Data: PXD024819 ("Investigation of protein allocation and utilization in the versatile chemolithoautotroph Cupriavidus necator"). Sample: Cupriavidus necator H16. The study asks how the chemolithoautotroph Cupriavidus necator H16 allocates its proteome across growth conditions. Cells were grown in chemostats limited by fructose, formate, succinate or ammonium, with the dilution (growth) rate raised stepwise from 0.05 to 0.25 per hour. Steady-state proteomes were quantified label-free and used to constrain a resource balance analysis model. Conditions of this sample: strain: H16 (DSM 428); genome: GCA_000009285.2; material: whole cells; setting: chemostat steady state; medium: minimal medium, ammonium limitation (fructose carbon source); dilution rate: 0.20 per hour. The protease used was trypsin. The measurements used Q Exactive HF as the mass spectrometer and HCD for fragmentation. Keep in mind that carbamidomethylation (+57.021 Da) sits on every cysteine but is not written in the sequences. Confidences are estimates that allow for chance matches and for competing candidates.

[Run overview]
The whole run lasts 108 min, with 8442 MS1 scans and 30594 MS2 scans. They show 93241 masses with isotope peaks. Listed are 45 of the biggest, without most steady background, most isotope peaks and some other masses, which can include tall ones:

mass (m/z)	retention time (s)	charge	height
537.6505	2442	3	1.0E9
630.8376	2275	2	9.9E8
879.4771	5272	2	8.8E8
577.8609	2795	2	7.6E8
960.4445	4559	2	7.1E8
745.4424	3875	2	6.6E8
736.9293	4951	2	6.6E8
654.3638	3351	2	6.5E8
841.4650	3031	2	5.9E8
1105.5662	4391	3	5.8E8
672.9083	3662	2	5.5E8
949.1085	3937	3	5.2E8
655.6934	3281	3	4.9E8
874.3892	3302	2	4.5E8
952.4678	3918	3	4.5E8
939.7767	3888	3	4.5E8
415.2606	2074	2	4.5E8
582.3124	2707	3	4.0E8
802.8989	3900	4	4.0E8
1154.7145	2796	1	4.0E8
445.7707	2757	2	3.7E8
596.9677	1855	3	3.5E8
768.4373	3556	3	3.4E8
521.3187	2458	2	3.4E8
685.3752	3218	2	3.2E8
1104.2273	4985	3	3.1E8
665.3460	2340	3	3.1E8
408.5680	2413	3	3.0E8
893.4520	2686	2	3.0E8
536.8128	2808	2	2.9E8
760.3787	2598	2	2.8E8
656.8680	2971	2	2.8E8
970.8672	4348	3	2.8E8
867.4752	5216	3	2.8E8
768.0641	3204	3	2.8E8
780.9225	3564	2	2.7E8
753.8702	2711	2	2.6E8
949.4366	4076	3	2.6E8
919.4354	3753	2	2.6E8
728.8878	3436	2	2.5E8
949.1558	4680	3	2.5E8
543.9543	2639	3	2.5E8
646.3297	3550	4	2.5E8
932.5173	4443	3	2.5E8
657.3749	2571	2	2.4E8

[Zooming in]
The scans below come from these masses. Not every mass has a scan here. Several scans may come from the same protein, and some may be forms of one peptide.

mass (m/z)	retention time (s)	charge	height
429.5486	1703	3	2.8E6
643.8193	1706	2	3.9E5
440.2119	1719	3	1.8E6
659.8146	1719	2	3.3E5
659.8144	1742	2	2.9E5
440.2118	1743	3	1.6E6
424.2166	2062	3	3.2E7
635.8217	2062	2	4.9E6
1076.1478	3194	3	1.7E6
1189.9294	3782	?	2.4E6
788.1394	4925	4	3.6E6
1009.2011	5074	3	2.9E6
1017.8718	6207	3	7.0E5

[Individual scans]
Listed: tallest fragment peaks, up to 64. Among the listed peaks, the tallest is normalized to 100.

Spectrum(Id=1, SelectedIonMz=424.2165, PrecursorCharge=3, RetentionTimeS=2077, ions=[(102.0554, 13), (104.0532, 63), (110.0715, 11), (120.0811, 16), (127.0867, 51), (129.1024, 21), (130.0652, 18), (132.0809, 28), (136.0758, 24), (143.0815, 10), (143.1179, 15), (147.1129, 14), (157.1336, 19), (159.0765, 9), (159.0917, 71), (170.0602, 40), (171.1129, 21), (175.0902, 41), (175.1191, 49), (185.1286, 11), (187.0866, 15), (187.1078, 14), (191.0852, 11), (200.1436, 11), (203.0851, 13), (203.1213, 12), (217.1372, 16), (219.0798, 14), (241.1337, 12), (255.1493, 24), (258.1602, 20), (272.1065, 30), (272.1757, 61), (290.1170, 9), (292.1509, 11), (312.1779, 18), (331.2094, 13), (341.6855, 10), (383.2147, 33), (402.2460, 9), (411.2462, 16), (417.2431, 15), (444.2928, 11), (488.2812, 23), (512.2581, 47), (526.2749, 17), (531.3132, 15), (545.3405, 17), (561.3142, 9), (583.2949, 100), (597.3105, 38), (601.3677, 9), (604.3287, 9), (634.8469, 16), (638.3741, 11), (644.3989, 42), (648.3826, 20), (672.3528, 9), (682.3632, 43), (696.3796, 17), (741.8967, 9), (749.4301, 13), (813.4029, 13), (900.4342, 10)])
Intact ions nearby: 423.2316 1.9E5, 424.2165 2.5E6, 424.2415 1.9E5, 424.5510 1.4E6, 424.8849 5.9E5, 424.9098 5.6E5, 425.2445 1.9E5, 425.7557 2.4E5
Peak identities:
| m/z | ion |
|---|---|
| 175.1191 | y1 |
| 312.1779 | y2 |
| 383.2147 | y3 |
| 512.2581 | y4 |
| 583.2949 | y5 |
| 292.1509 | y5²⁺ |
| 682.3632 | y6 |
| 341.6855 | y6²⁺ |
| 813.4029 | y7 |
| 900.4342 | y8 |
| 272.1757 | a2 |
| 272.1065 | int(ASM-H2O) |
| 290.1170 | int(ASM) |
| 102.0554 | imm E |
| 104.0532 | imm M |
| 110.0715 | imm H |
| 159.0917 | imm W |
Possible peptides:
1. WIASMVAEAHR	0.99
From: Fructose-1,6-bisphosphatase class 1 2 (fbp2, P19911) (or a close relative)
Likely interfering peptide: KEETLALALER (3+, m/z 424.91): y3 417.2431, y4 488.2812, y5 601.3677, b6 672.3528

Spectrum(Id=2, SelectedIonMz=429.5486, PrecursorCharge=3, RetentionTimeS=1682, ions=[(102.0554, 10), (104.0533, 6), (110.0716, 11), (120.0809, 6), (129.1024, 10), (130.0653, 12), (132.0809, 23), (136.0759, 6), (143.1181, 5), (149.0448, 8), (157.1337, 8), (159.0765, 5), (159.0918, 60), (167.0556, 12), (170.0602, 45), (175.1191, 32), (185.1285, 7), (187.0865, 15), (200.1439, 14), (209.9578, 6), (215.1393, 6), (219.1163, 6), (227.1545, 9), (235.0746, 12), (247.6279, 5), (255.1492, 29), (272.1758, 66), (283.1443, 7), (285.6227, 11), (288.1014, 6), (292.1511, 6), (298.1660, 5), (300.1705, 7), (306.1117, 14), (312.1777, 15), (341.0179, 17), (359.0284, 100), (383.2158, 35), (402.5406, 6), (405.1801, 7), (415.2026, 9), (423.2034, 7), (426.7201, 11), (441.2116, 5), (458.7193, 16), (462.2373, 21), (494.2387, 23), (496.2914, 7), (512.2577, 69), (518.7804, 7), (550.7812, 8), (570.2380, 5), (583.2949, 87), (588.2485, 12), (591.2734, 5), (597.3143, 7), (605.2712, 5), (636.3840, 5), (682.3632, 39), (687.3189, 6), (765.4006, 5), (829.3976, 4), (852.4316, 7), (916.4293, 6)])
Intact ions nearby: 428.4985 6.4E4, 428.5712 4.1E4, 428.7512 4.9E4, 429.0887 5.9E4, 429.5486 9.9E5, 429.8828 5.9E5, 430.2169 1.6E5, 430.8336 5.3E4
Compared with scan 1, the neutral mass is about 16.00 Da heavier. Shared peaks include that scan's y1, y2, y3, y4, y5, y5²⁺ and y6. Moved by the same mass: scan 1's y7 to 829.3976, y8 to 916.4293.
Peak identities:
| m/z | ion |
|---|---|
| 175.1191 | y1 |
| 312.1777 | y2 |
| 383.2158 | y3 |
| 512.2577 | y4 |
| 583.2949 | y5 |
| 292.1511 | y5²⁺ |
| 682.3632 | y6 |
| 829.3976 | y7 |
| 415.2026 | y7²⁺ |
| 916.4293 | y8 |
| 458.7193 | y8²⁺ |
| 494.2387 | y9²⁺ |
| 550.7812 | y10²⁺ |
| 300.1705 | b2 |
| 605.2712 | b5 |
| 247.6279 | y4-H2O²⁺ |
| 283.1443 | y5-H2O²⁺ |
| 765.4006 | y7-CH4SO |
| 852.4316 | y8-CH4SO |
| 426.7201 | y8-CH4SO²⁺ |
| 462.2373 | y9-CH4SO²⁺ |
| 518.7804 | y10-CH4SO²⁺ |
| 272.1758 | a2 |
| 157.1337 | int(IA-CO) |
| 159.0765 | int(AS) |
| 185.1285 | int(IA) |
| 235.0746 | int(SM(+15.99)) |
| 288.1014 | int(ASM(+15.99)-H2O) |
| 306.1117 | int(ASM(+15.99)) |
| 405.1801 | int(ASM(+15.99)V) |
| 102.0554 | imm E |
| 104.0533 | imm M |
| 110.0716 | imm H |
| 159.0918 | imm W |
Possible peptides:
1. WIASM(+15.99)VAEAHR	0.99
From: Fructose-1,6-bisphosphatase class 1 2 (fbp2, P19911) (or a close relative)

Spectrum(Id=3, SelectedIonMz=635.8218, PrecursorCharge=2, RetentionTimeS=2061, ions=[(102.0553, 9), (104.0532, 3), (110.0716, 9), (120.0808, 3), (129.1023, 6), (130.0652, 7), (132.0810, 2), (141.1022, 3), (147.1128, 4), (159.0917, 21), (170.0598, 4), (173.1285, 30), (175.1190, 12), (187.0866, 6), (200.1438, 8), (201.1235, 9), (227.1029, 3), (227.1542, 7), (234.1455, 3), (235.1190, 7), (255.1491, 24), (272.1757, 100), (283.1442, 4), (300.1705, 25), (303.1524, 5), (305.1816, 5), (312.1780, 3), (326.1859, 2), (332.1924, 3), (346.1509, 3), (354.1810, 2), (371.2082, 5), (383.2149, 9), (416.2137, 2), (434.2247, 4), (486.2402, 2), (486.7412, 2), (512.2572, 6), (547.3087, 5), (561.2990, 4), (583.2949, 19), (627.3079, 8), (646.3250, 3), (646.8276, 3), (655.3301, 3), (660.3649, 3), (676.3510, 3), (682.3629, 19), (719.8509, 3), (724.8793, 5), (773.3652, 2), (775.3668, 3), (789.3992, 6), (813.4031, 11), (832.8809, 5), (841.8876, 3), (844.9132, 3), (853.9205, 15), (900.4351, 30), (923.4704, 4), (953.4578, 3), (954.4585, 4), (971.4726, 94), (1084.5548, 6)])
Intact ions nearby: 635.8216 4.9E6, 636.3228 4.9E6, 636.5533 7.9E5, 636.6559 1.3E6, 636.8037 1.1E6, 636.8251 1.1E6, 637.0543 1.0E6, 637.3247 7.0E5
Same neutral mass as scan 1, at another charge and at about the same time. The peaks in common include that scan's y1, y2, y3, y4, y5, y6, y7 and y8.
Peak identities:
| m/z | ion |
|---|---|
| 175.1190 | y1 |
| 312.1780 | y2 |
| 383.2149 | y3 |
| 512.2572 | y4 |
| 583.2949 | y5 |
| 682.3629 | y6 |
| 813.4031 | y7 |
| 900.4351 | y8 |
| 971.4726 | y9 |
| 486.2402 | y9²⁺ |
| 1084.5548 | y10 |
| 300.1705 | b2 |
| 371.2082 | b3 |
| 283.1442 | y5-H2O²⁺ |
| 953.4578 | y9-H2O |
| 272.1757 | a2 |
| 627.3079 | p-NH3²⁺ |
| 102.0553 | imm E |
| 104.0532 | imm M |
| 110.0716 | imm H |
| 159.0917 | imm W |
| 486.7412 | y9²⁺+i |
Possible peptides:
1. WIASMVAEAHR	0.99
From: Fructose-1,6-bisphosphatase class 1 2 (fbp2, P19911) (or a close relative)
Likely interfering peptide: HPEIVAYRDLDEEDANEIEASK (4+, m/z 636.55): y1 147.1128, y2 234.1455, b2 235.1190, y3 305.1816, y4 434.2247, y5 547.3087, y6 676.3510

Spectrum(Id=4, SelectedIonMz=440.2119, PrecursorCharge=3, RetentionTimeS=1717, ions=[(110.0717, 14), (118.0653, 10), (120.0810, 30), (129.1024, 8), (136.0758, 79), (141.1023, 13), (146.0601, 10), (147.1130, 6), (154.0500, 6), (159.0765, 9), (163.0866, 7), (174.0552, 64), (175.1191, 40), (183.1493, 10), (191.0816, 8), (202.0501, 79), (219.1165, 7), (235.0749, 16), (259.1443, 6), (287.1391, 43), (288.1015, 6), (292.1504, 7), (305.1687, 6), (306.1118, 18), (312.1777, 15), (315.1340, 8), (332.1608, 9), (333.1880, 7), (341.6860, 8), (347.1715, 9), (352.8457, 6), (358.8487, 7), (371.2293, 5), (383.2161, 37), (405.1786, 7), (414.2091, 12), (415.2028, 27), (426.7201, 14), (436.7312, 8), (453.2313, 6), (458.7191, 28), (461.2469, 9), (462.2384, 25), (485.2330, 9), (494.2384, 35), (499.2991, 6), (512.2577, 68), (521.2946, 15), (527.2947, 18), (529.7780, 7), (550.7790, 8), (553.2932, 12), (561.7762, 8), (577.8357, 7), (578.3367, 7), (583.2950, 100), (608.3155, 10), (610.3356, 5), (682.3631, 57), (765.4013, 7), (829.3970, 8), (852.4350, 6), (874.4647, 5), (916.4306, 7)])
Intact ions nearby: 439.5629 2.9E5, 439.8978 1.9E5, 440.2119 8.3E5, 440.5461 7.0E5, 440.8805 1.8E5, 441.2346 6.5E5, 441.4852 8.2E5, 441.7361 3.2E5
Relative to scan 2, the neutral mass is about 31.99 Da heavier. The peaks in common include scan 2's y5²⁺, y6, y7, y7²⁺, y8, y8²⁺, y9²⁺ and y10²⁺. Shifted by that mass: that scan's b2 to 332.1608.
Peak identities:
| m/z | ion |
|---|---|
| 175.1191 | y1 |
| 312.1777 | y2 |
| 383.2161 | y3 |
| 512.2577 | y4 |
| 583.2950 | y5 |
| 292.1504 | y5²⁺ |
| 682.3631 | y6 |
| 341.6860 | y6²⁺ |
| 829.3970 | y7 |
| 415.2028 | y7²⁺ |
| 916.4306 | y8 |
| 458.7191 | y8²⁺ |
| 494.2384 | y9²⁺ |
| 550.7790 | y10²⁺ |
| 332.1608 | b2 |
| 765.4013 | y7-CH4SO |
| 852.4350 | y8-CH4SO |
| 426.7201 | y8-CH4SO²⁺ |
| 462.2384 | y9-CH4SO²⁺ |
| 485.2330 | y9-H2O²⁺ |
| 191.0816 | a1 |
| 159.0765 | int(AS) |
| 235.0749 | int(SM(+15.99)) |
| 288.1015 | int(ASM(+15.99)-H2O) |
| 306.1118 | int(ASM(+15.99)) |
| 405.1786 | int(ASM(+15.99)V) |
| 110.0717 | imm H |
Possible peptides:
1. W(+31.99)IASM(+15.99)VAEAHR	0.90
From: Fructose-1,6-bisphosphatase class 1 2 (fbp2, P19911) (or a close relative)

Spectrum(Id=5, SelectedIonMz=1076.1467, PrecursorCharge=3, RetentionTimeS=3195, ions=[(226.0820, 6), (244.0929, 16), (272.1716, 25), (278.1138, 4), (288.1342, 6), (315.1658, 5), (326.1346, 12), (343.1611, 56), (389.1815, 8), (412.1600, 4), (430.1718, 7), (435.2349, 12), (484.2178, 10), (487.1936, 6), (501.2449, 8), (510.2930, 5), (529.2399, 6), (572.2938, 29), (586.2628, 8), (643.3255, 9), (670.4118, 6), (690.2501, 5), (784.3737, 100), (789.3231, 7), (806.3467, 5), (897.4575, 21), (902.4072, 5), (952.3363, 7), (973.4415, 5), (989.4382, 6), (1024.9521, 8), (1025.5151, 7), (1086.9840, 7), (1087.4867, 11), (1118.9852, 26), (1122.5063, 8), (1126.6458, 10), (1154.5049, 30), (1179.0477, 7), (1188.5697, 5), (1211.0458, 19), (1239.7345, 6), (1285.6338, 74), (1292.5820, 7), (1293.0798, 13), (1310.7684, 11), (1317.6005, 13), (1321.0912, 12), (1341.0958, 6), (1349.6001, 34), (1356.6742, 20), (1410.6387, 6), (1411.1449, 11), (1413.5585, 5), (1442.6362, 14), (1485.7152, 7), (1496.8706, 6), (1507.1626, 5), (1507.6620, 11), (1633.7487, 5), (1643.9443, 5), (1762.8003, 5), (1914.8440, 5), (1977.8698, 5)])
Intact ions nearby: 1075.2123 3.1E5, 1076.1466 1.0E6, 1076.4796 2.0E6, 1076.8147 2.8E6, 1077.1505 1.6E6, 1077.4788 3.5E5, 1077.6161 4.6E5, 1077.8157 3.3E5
Peak identities:
| m/z | ion |
|---|---|
| 272.1716 | y2 |
| 435.2349 | y3 |
| 572.2938 | y4 |
| 784.3737 | y6 |
| 897.4575 | y7 |
| 1025.5151 | y8 |
| 1188.5697 | y9 |
| 1285.6338 | y10 |
| 643.3255 | y10²⁺ |
| 1356.6742 | y11 |
| 1485.7152 | y12 |
| 1977.8698 | y16 |
| 989.4382 | y16²⁺ |
| 1024.9521 | y17²⁺ |
| 1118.9852 | y19²⁺ |
| 1154.5049 | y20²⁺ |
| 1211.0458 | y21²⁺ |
| 1292.5820 | y22²⁺ |
| 1321.0912 | y23²⁺ |
| 1349.6001 | y24²⁺ |
| 1442.6362 | y25²⁺ |
| 1507.1626 | y26²⁺ |
| 343.1611 | b3 |
| 529.2399 | b4 |
| 586.2628 | b5 |
| 806.3467 | b7 |
| 1086.9840 | y19-CH4SO²⁺ |
| 1122.5063 | y20-CH4SO²⁺ |
| 1179.0477 | y21-CH4SO²⁺ |
| 1317.6005 | y24-CH4SO²⁺ |
| 1341.0958 | y24-NH3²⁺ |
| 1410.6387 | y25-CH4SO²⁺ |
| 326.1346 | b3-NH3 |
| 789.3231 | b7-NH3 |
| 902.4072 | b8-NH3 |
| 973.4415 | b9-NH3 |
| 315.1658 | a3 |
| 501.2449 | a4 |
| 226.0820 | int(NE-H2O) |
| 244.0929 | int(NE) |
| 278.1138 | int(GGY) |
| 389.1815 | int(PYQ) |
| 412.1600 | int(NEW-H2O) |
| 430.1718 | int(NEW) |
| 487.1936 | int(NEWG) |
| 1087.4867 | y19-CH4SO²⁺+i |
| 1293.0798 | y22²⁺+i |
| 1411.1449 | y25-CH4SO²⁺+i |
| 1507.6620 | y26²⁺+i |
Possible peptides:
1. VNEWGGYLAGMASEEM(+15.99)EAPYQIPDHYPR	0.99
From: Fructose-1,6-bisphosphatase class 1 2 (fbp2, P19911)

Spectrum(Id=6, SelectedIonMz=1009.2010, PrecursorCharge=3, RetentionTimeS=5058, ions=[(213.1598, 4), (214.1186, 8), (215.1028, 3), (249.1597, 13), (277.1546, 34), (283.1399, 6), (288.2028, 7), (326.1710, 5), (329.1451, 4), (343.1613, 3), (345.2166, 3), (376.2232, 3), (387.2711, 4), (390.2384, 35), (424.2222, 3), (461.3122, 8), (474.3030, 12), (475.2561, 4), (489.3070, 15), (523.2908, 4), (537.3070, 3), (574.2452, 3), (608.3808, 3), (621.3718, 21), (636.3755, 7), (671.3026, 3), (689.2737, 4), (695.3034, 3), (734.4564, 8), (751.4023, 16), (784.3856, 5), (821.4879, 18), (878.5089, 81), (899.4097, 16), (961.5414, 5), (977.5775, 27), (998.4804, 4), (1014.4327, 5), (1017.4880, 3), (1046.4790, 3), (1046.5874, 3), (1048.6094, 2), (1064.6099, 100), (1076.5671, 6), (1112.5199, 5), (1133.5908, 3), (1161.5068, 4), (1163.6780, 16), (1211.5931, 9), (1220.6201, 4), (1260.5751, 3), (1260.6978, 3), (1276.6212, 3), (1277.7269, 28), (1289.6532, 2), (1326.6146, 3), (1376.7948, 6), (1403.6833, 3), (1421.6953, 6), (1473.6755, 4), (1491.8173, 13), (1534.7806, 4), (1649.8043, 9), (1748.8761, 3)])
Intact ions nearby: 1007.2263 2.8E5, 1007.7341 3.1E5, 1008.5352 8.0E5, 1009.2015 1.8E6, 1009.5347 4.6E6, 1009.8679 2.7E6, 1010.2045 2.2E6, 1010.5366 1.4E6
Peak identities:
| m/z | ion |
|---|---|
| 288.2028 | y2 |
| 387.2711 | y3 |
| 474.3030 | y4 |
| 621.3718 | y5 |
| 734.4564 | y6 |
| 821.4879 | y7 |
| 878.5089 | y8 |
| 977.5775 | y9 |
| 1064.6099 | y10 |
| 1163.6780 | y11 |
| 1277.7269 | y12 |
| 1376.7948 | y13 |
| 1491.8173 | y14 |
| 277.1546 | b2 |
| 390.2384 | b3 |
| 489.3070 | b4 |
| 636.3755 | b5 |
| 751.4023 | b6 |
| 961.5414 | b8 |
| 1076.5671 | b9 |
| 1133.5908 | b10 |
| 1220.6201 | b11 |
| 1421.6953 | b13 |
| 1534.7806 | b14 |
| 1649.8043 | b15 |
| 1748.8761 | b16 |
| 1260.6978 | y12-NH3 |
| 1403.6833 | b13-H2O |
| 249.1597 | a2 |
| 461.3122 | a4 |
| 608.3808 | a5 |
| 213.1598 | int(LV) |
| 214.1186 | int(VN) |
| 215.1028 | int(DV) |
| 326.1710 | int(DPL) |
| 329.1451 | int(DVN) |
| 343.1613 | int(NID) |
| 475.2561 | int(LVFD) |
Possible peptides:
1. YLLVFDPLDGSSNIDVNVSVGSIFSVLR	0.99
From: Fructose-1,6-bisphosphatase class 1 2 (fbp2, P19911) (or a close relative)

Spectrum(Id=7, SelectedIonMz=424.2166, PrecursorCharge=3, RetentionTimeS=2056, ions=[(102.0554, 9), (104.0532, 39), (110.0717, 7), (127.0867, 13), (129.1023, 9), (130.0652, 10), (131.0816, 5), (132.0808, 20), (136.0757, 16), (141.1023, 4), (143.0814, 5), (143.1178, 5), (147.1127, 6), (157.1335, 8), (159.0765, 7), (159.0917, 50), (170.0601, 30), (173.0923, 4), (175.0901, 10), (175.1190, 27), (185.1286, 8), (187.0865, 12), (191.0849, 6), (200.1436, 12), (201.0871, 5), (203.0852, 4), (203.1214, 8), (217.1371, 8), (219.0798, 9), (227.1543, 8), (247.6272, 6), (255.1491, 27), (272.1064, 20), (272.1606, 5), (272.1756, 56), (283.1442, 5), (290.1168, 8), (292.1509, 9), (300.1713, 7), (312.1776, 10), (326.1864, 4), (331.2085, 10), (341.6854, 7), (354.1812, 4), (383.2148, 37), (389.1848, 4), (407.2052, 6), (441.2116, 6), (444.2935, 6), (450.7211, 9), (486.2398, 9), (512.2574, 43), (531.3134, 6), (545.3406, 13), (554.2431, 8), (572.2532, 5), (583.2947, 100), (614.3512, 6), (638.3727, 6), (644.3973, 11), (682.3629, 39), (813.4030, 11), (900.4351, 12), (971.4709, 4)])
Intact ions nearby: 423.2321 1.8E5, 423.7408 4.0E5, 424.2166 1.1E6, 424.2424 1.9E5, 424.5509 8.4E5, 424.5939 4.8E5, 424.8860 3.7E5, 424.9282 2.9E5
Same precursor as scan 1 and at about the same time. Recurring here: scan 1's y3, y4, y5, y5²⁺, y6, y6²⁺, y7 and y8.
Peak identities:
| m/z | ion |
|---|---|
| 175.1190 | y1 |
| 312.1776 | y2 |
| 383.2148 | y3 |
| 512.2574 | y4 |
| 583.2947 | y5 |
| 292.1509 | y5²⁺ |
| 682.3629 | y6 |
| 341.6854 | y6²⁺ |
| 813.4030 | y7 |
| 407.2052 | y7²⁺ |
| 900.4351 | y8 |
| 450.7211 | y8²⁺ |
| 971.4709 | y9 |
| 486.2398 | y9²⁺ |
| 300.1713 | b2 |
| 247.6272 | y4-H2O²⁺ |
| 283.1442 | y5-H2O²⁺ |
| 272.1756 | a2 |
| 131.0816 | int(AS-CO) |
| 157.1335 | int(IA-CO) |
| 159.0765 | int(AS) |
| 173.0923 | int(AE-CO) |
| 185.1286 | int(IA) |
| 191.0849 | int(SM-CO) |
| 201.0871 | int(AE) |
| 219.0798 | int(SM) |
| 272.1064 | int(ASM-H2O) |
| 272.1606 | int(IAS) |
| 290.1168 | int(ASM) |
| 389.1848 | int(ASMV) |
| 102.0554 | imm E |
| 104.0532 | imm M |
| 110.0717 | imm H |
| 159.0917 | imm W |
Possible peptides:
1. WIASMVAEAHR	0.99
From: Fructose-1,6-bisphosphatase class 1 2 (fbp2, P19911) (or a close relative)
Likely interfering peptide: IKDTGVITLGVR (3+, m/z 424.59): y3 331.2085, y4 444.2935, y5 545.3406, b6 614.3512

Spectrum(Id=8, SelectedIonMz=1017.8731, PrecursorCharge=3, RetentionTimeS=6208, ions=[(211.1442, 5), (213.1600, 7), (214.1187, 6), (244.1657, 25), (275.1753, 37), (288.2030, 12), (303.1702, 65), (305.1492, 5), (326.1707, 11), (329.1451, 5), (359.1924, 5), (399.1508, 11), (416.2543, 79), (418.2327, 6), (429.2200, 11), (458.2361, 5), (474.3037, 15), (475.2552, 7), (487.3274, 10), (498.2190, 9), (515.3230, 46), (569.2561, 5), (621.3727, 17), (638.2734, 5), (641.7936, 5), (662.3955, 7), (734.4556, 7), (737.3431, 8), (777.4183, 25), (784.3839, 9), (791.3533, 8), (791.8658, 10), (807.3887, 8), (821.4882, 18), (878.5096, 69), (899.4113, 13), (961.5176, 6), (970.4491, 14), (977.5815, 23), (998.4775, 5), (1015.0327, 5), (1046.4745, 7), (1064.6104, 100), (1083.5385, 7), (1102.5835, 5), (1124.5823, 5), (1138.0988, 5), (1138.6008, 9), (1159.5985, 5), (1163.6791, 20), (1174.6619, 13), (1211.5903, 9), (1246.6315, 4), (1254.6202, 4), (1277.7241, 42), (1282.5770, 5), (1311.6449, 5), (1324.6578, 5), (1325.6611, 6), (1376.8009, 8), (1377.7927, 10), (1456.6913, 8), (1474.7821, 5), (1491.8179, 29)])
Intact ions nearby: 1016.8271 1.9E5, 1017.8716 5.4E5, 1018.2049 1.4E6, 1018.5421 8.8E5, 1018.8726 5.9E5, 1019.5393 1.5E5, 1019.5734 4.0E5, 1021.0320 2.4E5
Against scan 6, this peptide measures about 26.02 Da heavier. Recurring here: scan 6's y7, y8, y9, y10, y11, y12, y13 and y14. Shifted by that mass: that scan's b2 to 303.1702, b3 to 416.2543, b4 to 515.3230, b5 to 662.3955, b6 to 777.4183.
Peak identities:
| m/z | ion |
|---|---|
| 288.2030 | y2 |
| 474.3037 | y4 |
| 621.3727 | y5 |
| 734.4556 | y6 |
| 821.4882 | y7 |
| 878.5096 | y8 |
| 977.5815 | y9 |
| 1064.6104 | y10 |
| 1163.6791 | y11 |
| 1277.7241 | y12 |
| 1376.8009 | y13 |
| 1491.8179 | y14 |
| 1138.0988 | y22²⁺ |
| 303.1702 | b2 |
| 416.2543 | b3 |
| 515.3230 | b4 |
| 662.3955 | b5 |
| 777.4183 | b6 |
| 1102.5835 | b9 |
| 1159.5985 | b10 |
| 1246.6315 | b11 |
| 1474.7821 | y14-NH3 |
| 275.1753 | a2 |
| 487.3274 | a4 |
| 211.1442 | int(PL) |
| 213.1600 | int(LV) |
| 214.1187 | int(VN) |
| 326.1707 | int(DPL) |
| 329.1451 | int(DVN) |
| 475.2552 | int(LVFD) |
| 1138.6008 | y22²⁺+i |
| 1377.7927 | y13+i |
Possible peptides:
1. (+26.02)-YLLVFDPLDGSSNIDVNVSVGSIFSVLR	0.90
From: Fructose-1,6-bisphosphatase class 1 2 (fbp2, P19911) (or a close relative)

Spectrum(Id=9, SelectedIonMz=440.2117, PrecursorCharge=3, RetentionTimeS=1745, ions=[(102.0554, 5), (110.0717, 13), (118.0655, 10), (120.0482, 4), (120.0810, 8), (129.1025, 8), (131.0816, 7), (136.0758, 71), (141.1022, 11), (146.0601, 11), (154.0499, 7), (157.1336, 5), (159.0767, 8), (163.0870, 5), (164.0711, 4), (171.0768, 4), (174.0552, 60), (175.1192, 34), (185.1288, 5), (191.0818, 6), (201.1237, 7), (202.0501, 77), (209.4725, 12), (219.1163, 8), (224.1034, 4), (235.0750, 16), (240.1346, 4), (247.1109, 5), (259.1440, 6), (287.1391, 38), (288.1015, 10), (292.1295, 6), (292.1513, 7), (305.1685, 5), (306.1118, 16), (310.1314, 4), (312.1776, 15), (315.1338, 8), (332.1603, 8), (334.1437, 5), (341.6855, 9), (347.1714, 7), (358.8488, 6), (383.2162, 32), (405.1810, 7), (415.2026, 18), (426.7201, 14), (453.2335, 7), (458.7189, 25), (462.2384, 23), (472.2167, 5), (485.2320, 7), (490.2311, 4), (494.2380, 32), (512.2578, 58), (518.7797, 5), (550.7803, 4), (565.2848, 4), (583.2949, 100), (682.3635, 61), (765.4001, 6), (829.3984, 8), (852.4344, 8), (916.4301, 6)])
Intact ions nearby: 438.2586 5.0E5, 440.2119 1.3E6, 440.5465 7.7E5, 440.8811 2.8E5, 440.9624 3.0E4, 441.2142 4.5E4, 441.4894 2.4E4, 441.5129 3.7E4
The same precursor as scan 4 and at about the same time. Recurring here: scan 4's y6, y6²⁺, y7, y7²⁺, y8, y8²⁺, y9²⁺ and y10²⁺.
Peak identities:
| m/z | ion |
|---|---|
| 175.1192 | y1 |
| 312.1776 | y2 |
| 383.2162 | y3 |
| 512.2578 | y4 |
| 583.2949 | y5 |
| 292.1513 | y5²⁺ |
| 682.3635 | y6 |
| 341.6855 | y6²⁺ |
| 829.3984 | y7 |
| 415.2026 | y7²⁺ |
| 916.4301 | y8 |
| 458.7189 | y8²⁺ |
| 494.2380 | y9²⁺ |
| 550.7803 | y10²⁺ |
| 332.1603 | b2 |
| 490.2311 | b4 |
| 565.2848 | y5-H2O |
| 765.4001 | y7-CH4SO |
| 852.4344 | y8-CH4SO |
| 426.7201 | y8-CH4SO²⁺ |
| 485.2320 | y9-H2O²⁺ |
| 518.7797 | y10-CH4SO²⁺ |
| 472.2167 | b4-H2O |
| 191.0818 | a1 |
| 462.2384 | a4 |
| 131.0816 | int(AS-CO) |
| 157.1336 | int(IA-CO) |
| 159.0767 | int(AS) |
| 185.1288 | int(IA) |
| 219.1163 | int(M(+15.99)V-CO) |
| 235.0750 | int(SM(+15.99)) |
| 247.1109 | int(M(+15.99)V) |
| 288.1015 | int(ASM(+15.99)-H2O) |
| 306.1118 | int(ASM(+15.99)) |
| 334.1437 | int(SM(+15.99)V) |
| 405.1810 | int(ASM(+15.99)V) |
| 102.0554 | imm E |
| 110.0717 | imm H |
Possible peptides:
1. W(+31.99)IASM(+15.99)VAEAHR	0.90
From: Fructose-1,6-bisphosphatase class 1 2 (fbp2, P19911) (or a close relative)

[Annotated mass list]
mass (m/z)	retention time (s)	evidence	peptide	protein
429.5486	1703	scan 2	WIASM(+15.99)VAEAHR	fbp2 (or a close relative)
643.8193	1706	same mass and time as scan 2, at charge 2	WIASM(+15.99)VAEAHR	fbp2 (or a close relative)
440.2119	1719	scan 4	W(+31.99)IASM(+15.99)VAEAHR	fbp2 (or a close relative)
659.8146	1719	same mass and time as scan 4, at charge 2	W(+31.99)IASM(+15.99)VAEAHR	fbp2 (or a close relative)
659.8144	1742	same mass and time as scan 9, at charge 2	W(+31.99)IASM(+15.99)VAEAHR	fbp2 (or a close relative)
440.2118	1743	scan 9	W(+31.99)IASM(+15.99)VAEAHR	fbp2 (or a close relative)
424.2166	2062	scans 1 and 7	WIASMVAEAHR	fbp2 (or a close relative)
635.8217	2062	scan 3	WIASMVAEAHR	fbp2 (or a close relative)
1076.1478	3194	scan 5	VNEWGGYLAGMASEEM(+15.99)EAPYQIPDHYPR	fbp2
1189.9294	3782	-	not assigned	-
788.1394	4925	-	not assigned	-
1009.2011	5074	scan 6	YLLVFDPLDGSSNIDVNVSVGSIFSVLR	fbp2 (or a close relative)
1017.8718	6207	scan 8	(+26.02)-YLLVFDPLDGSSNIDVNVSVGSIFSVLR	fbp2 (or a close relative)

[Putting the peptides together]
- Scans 1, 2, 3, 4, 5, 6, 7, 8 and 9: 3 peptides of Fructose-1,6-bisphosphatase class 1 2 (fbp2, P19911). These scans cover residues 88-115, 118-145 and 252-262 of its 364 residues. 2 of the peptides could also come from a close relative.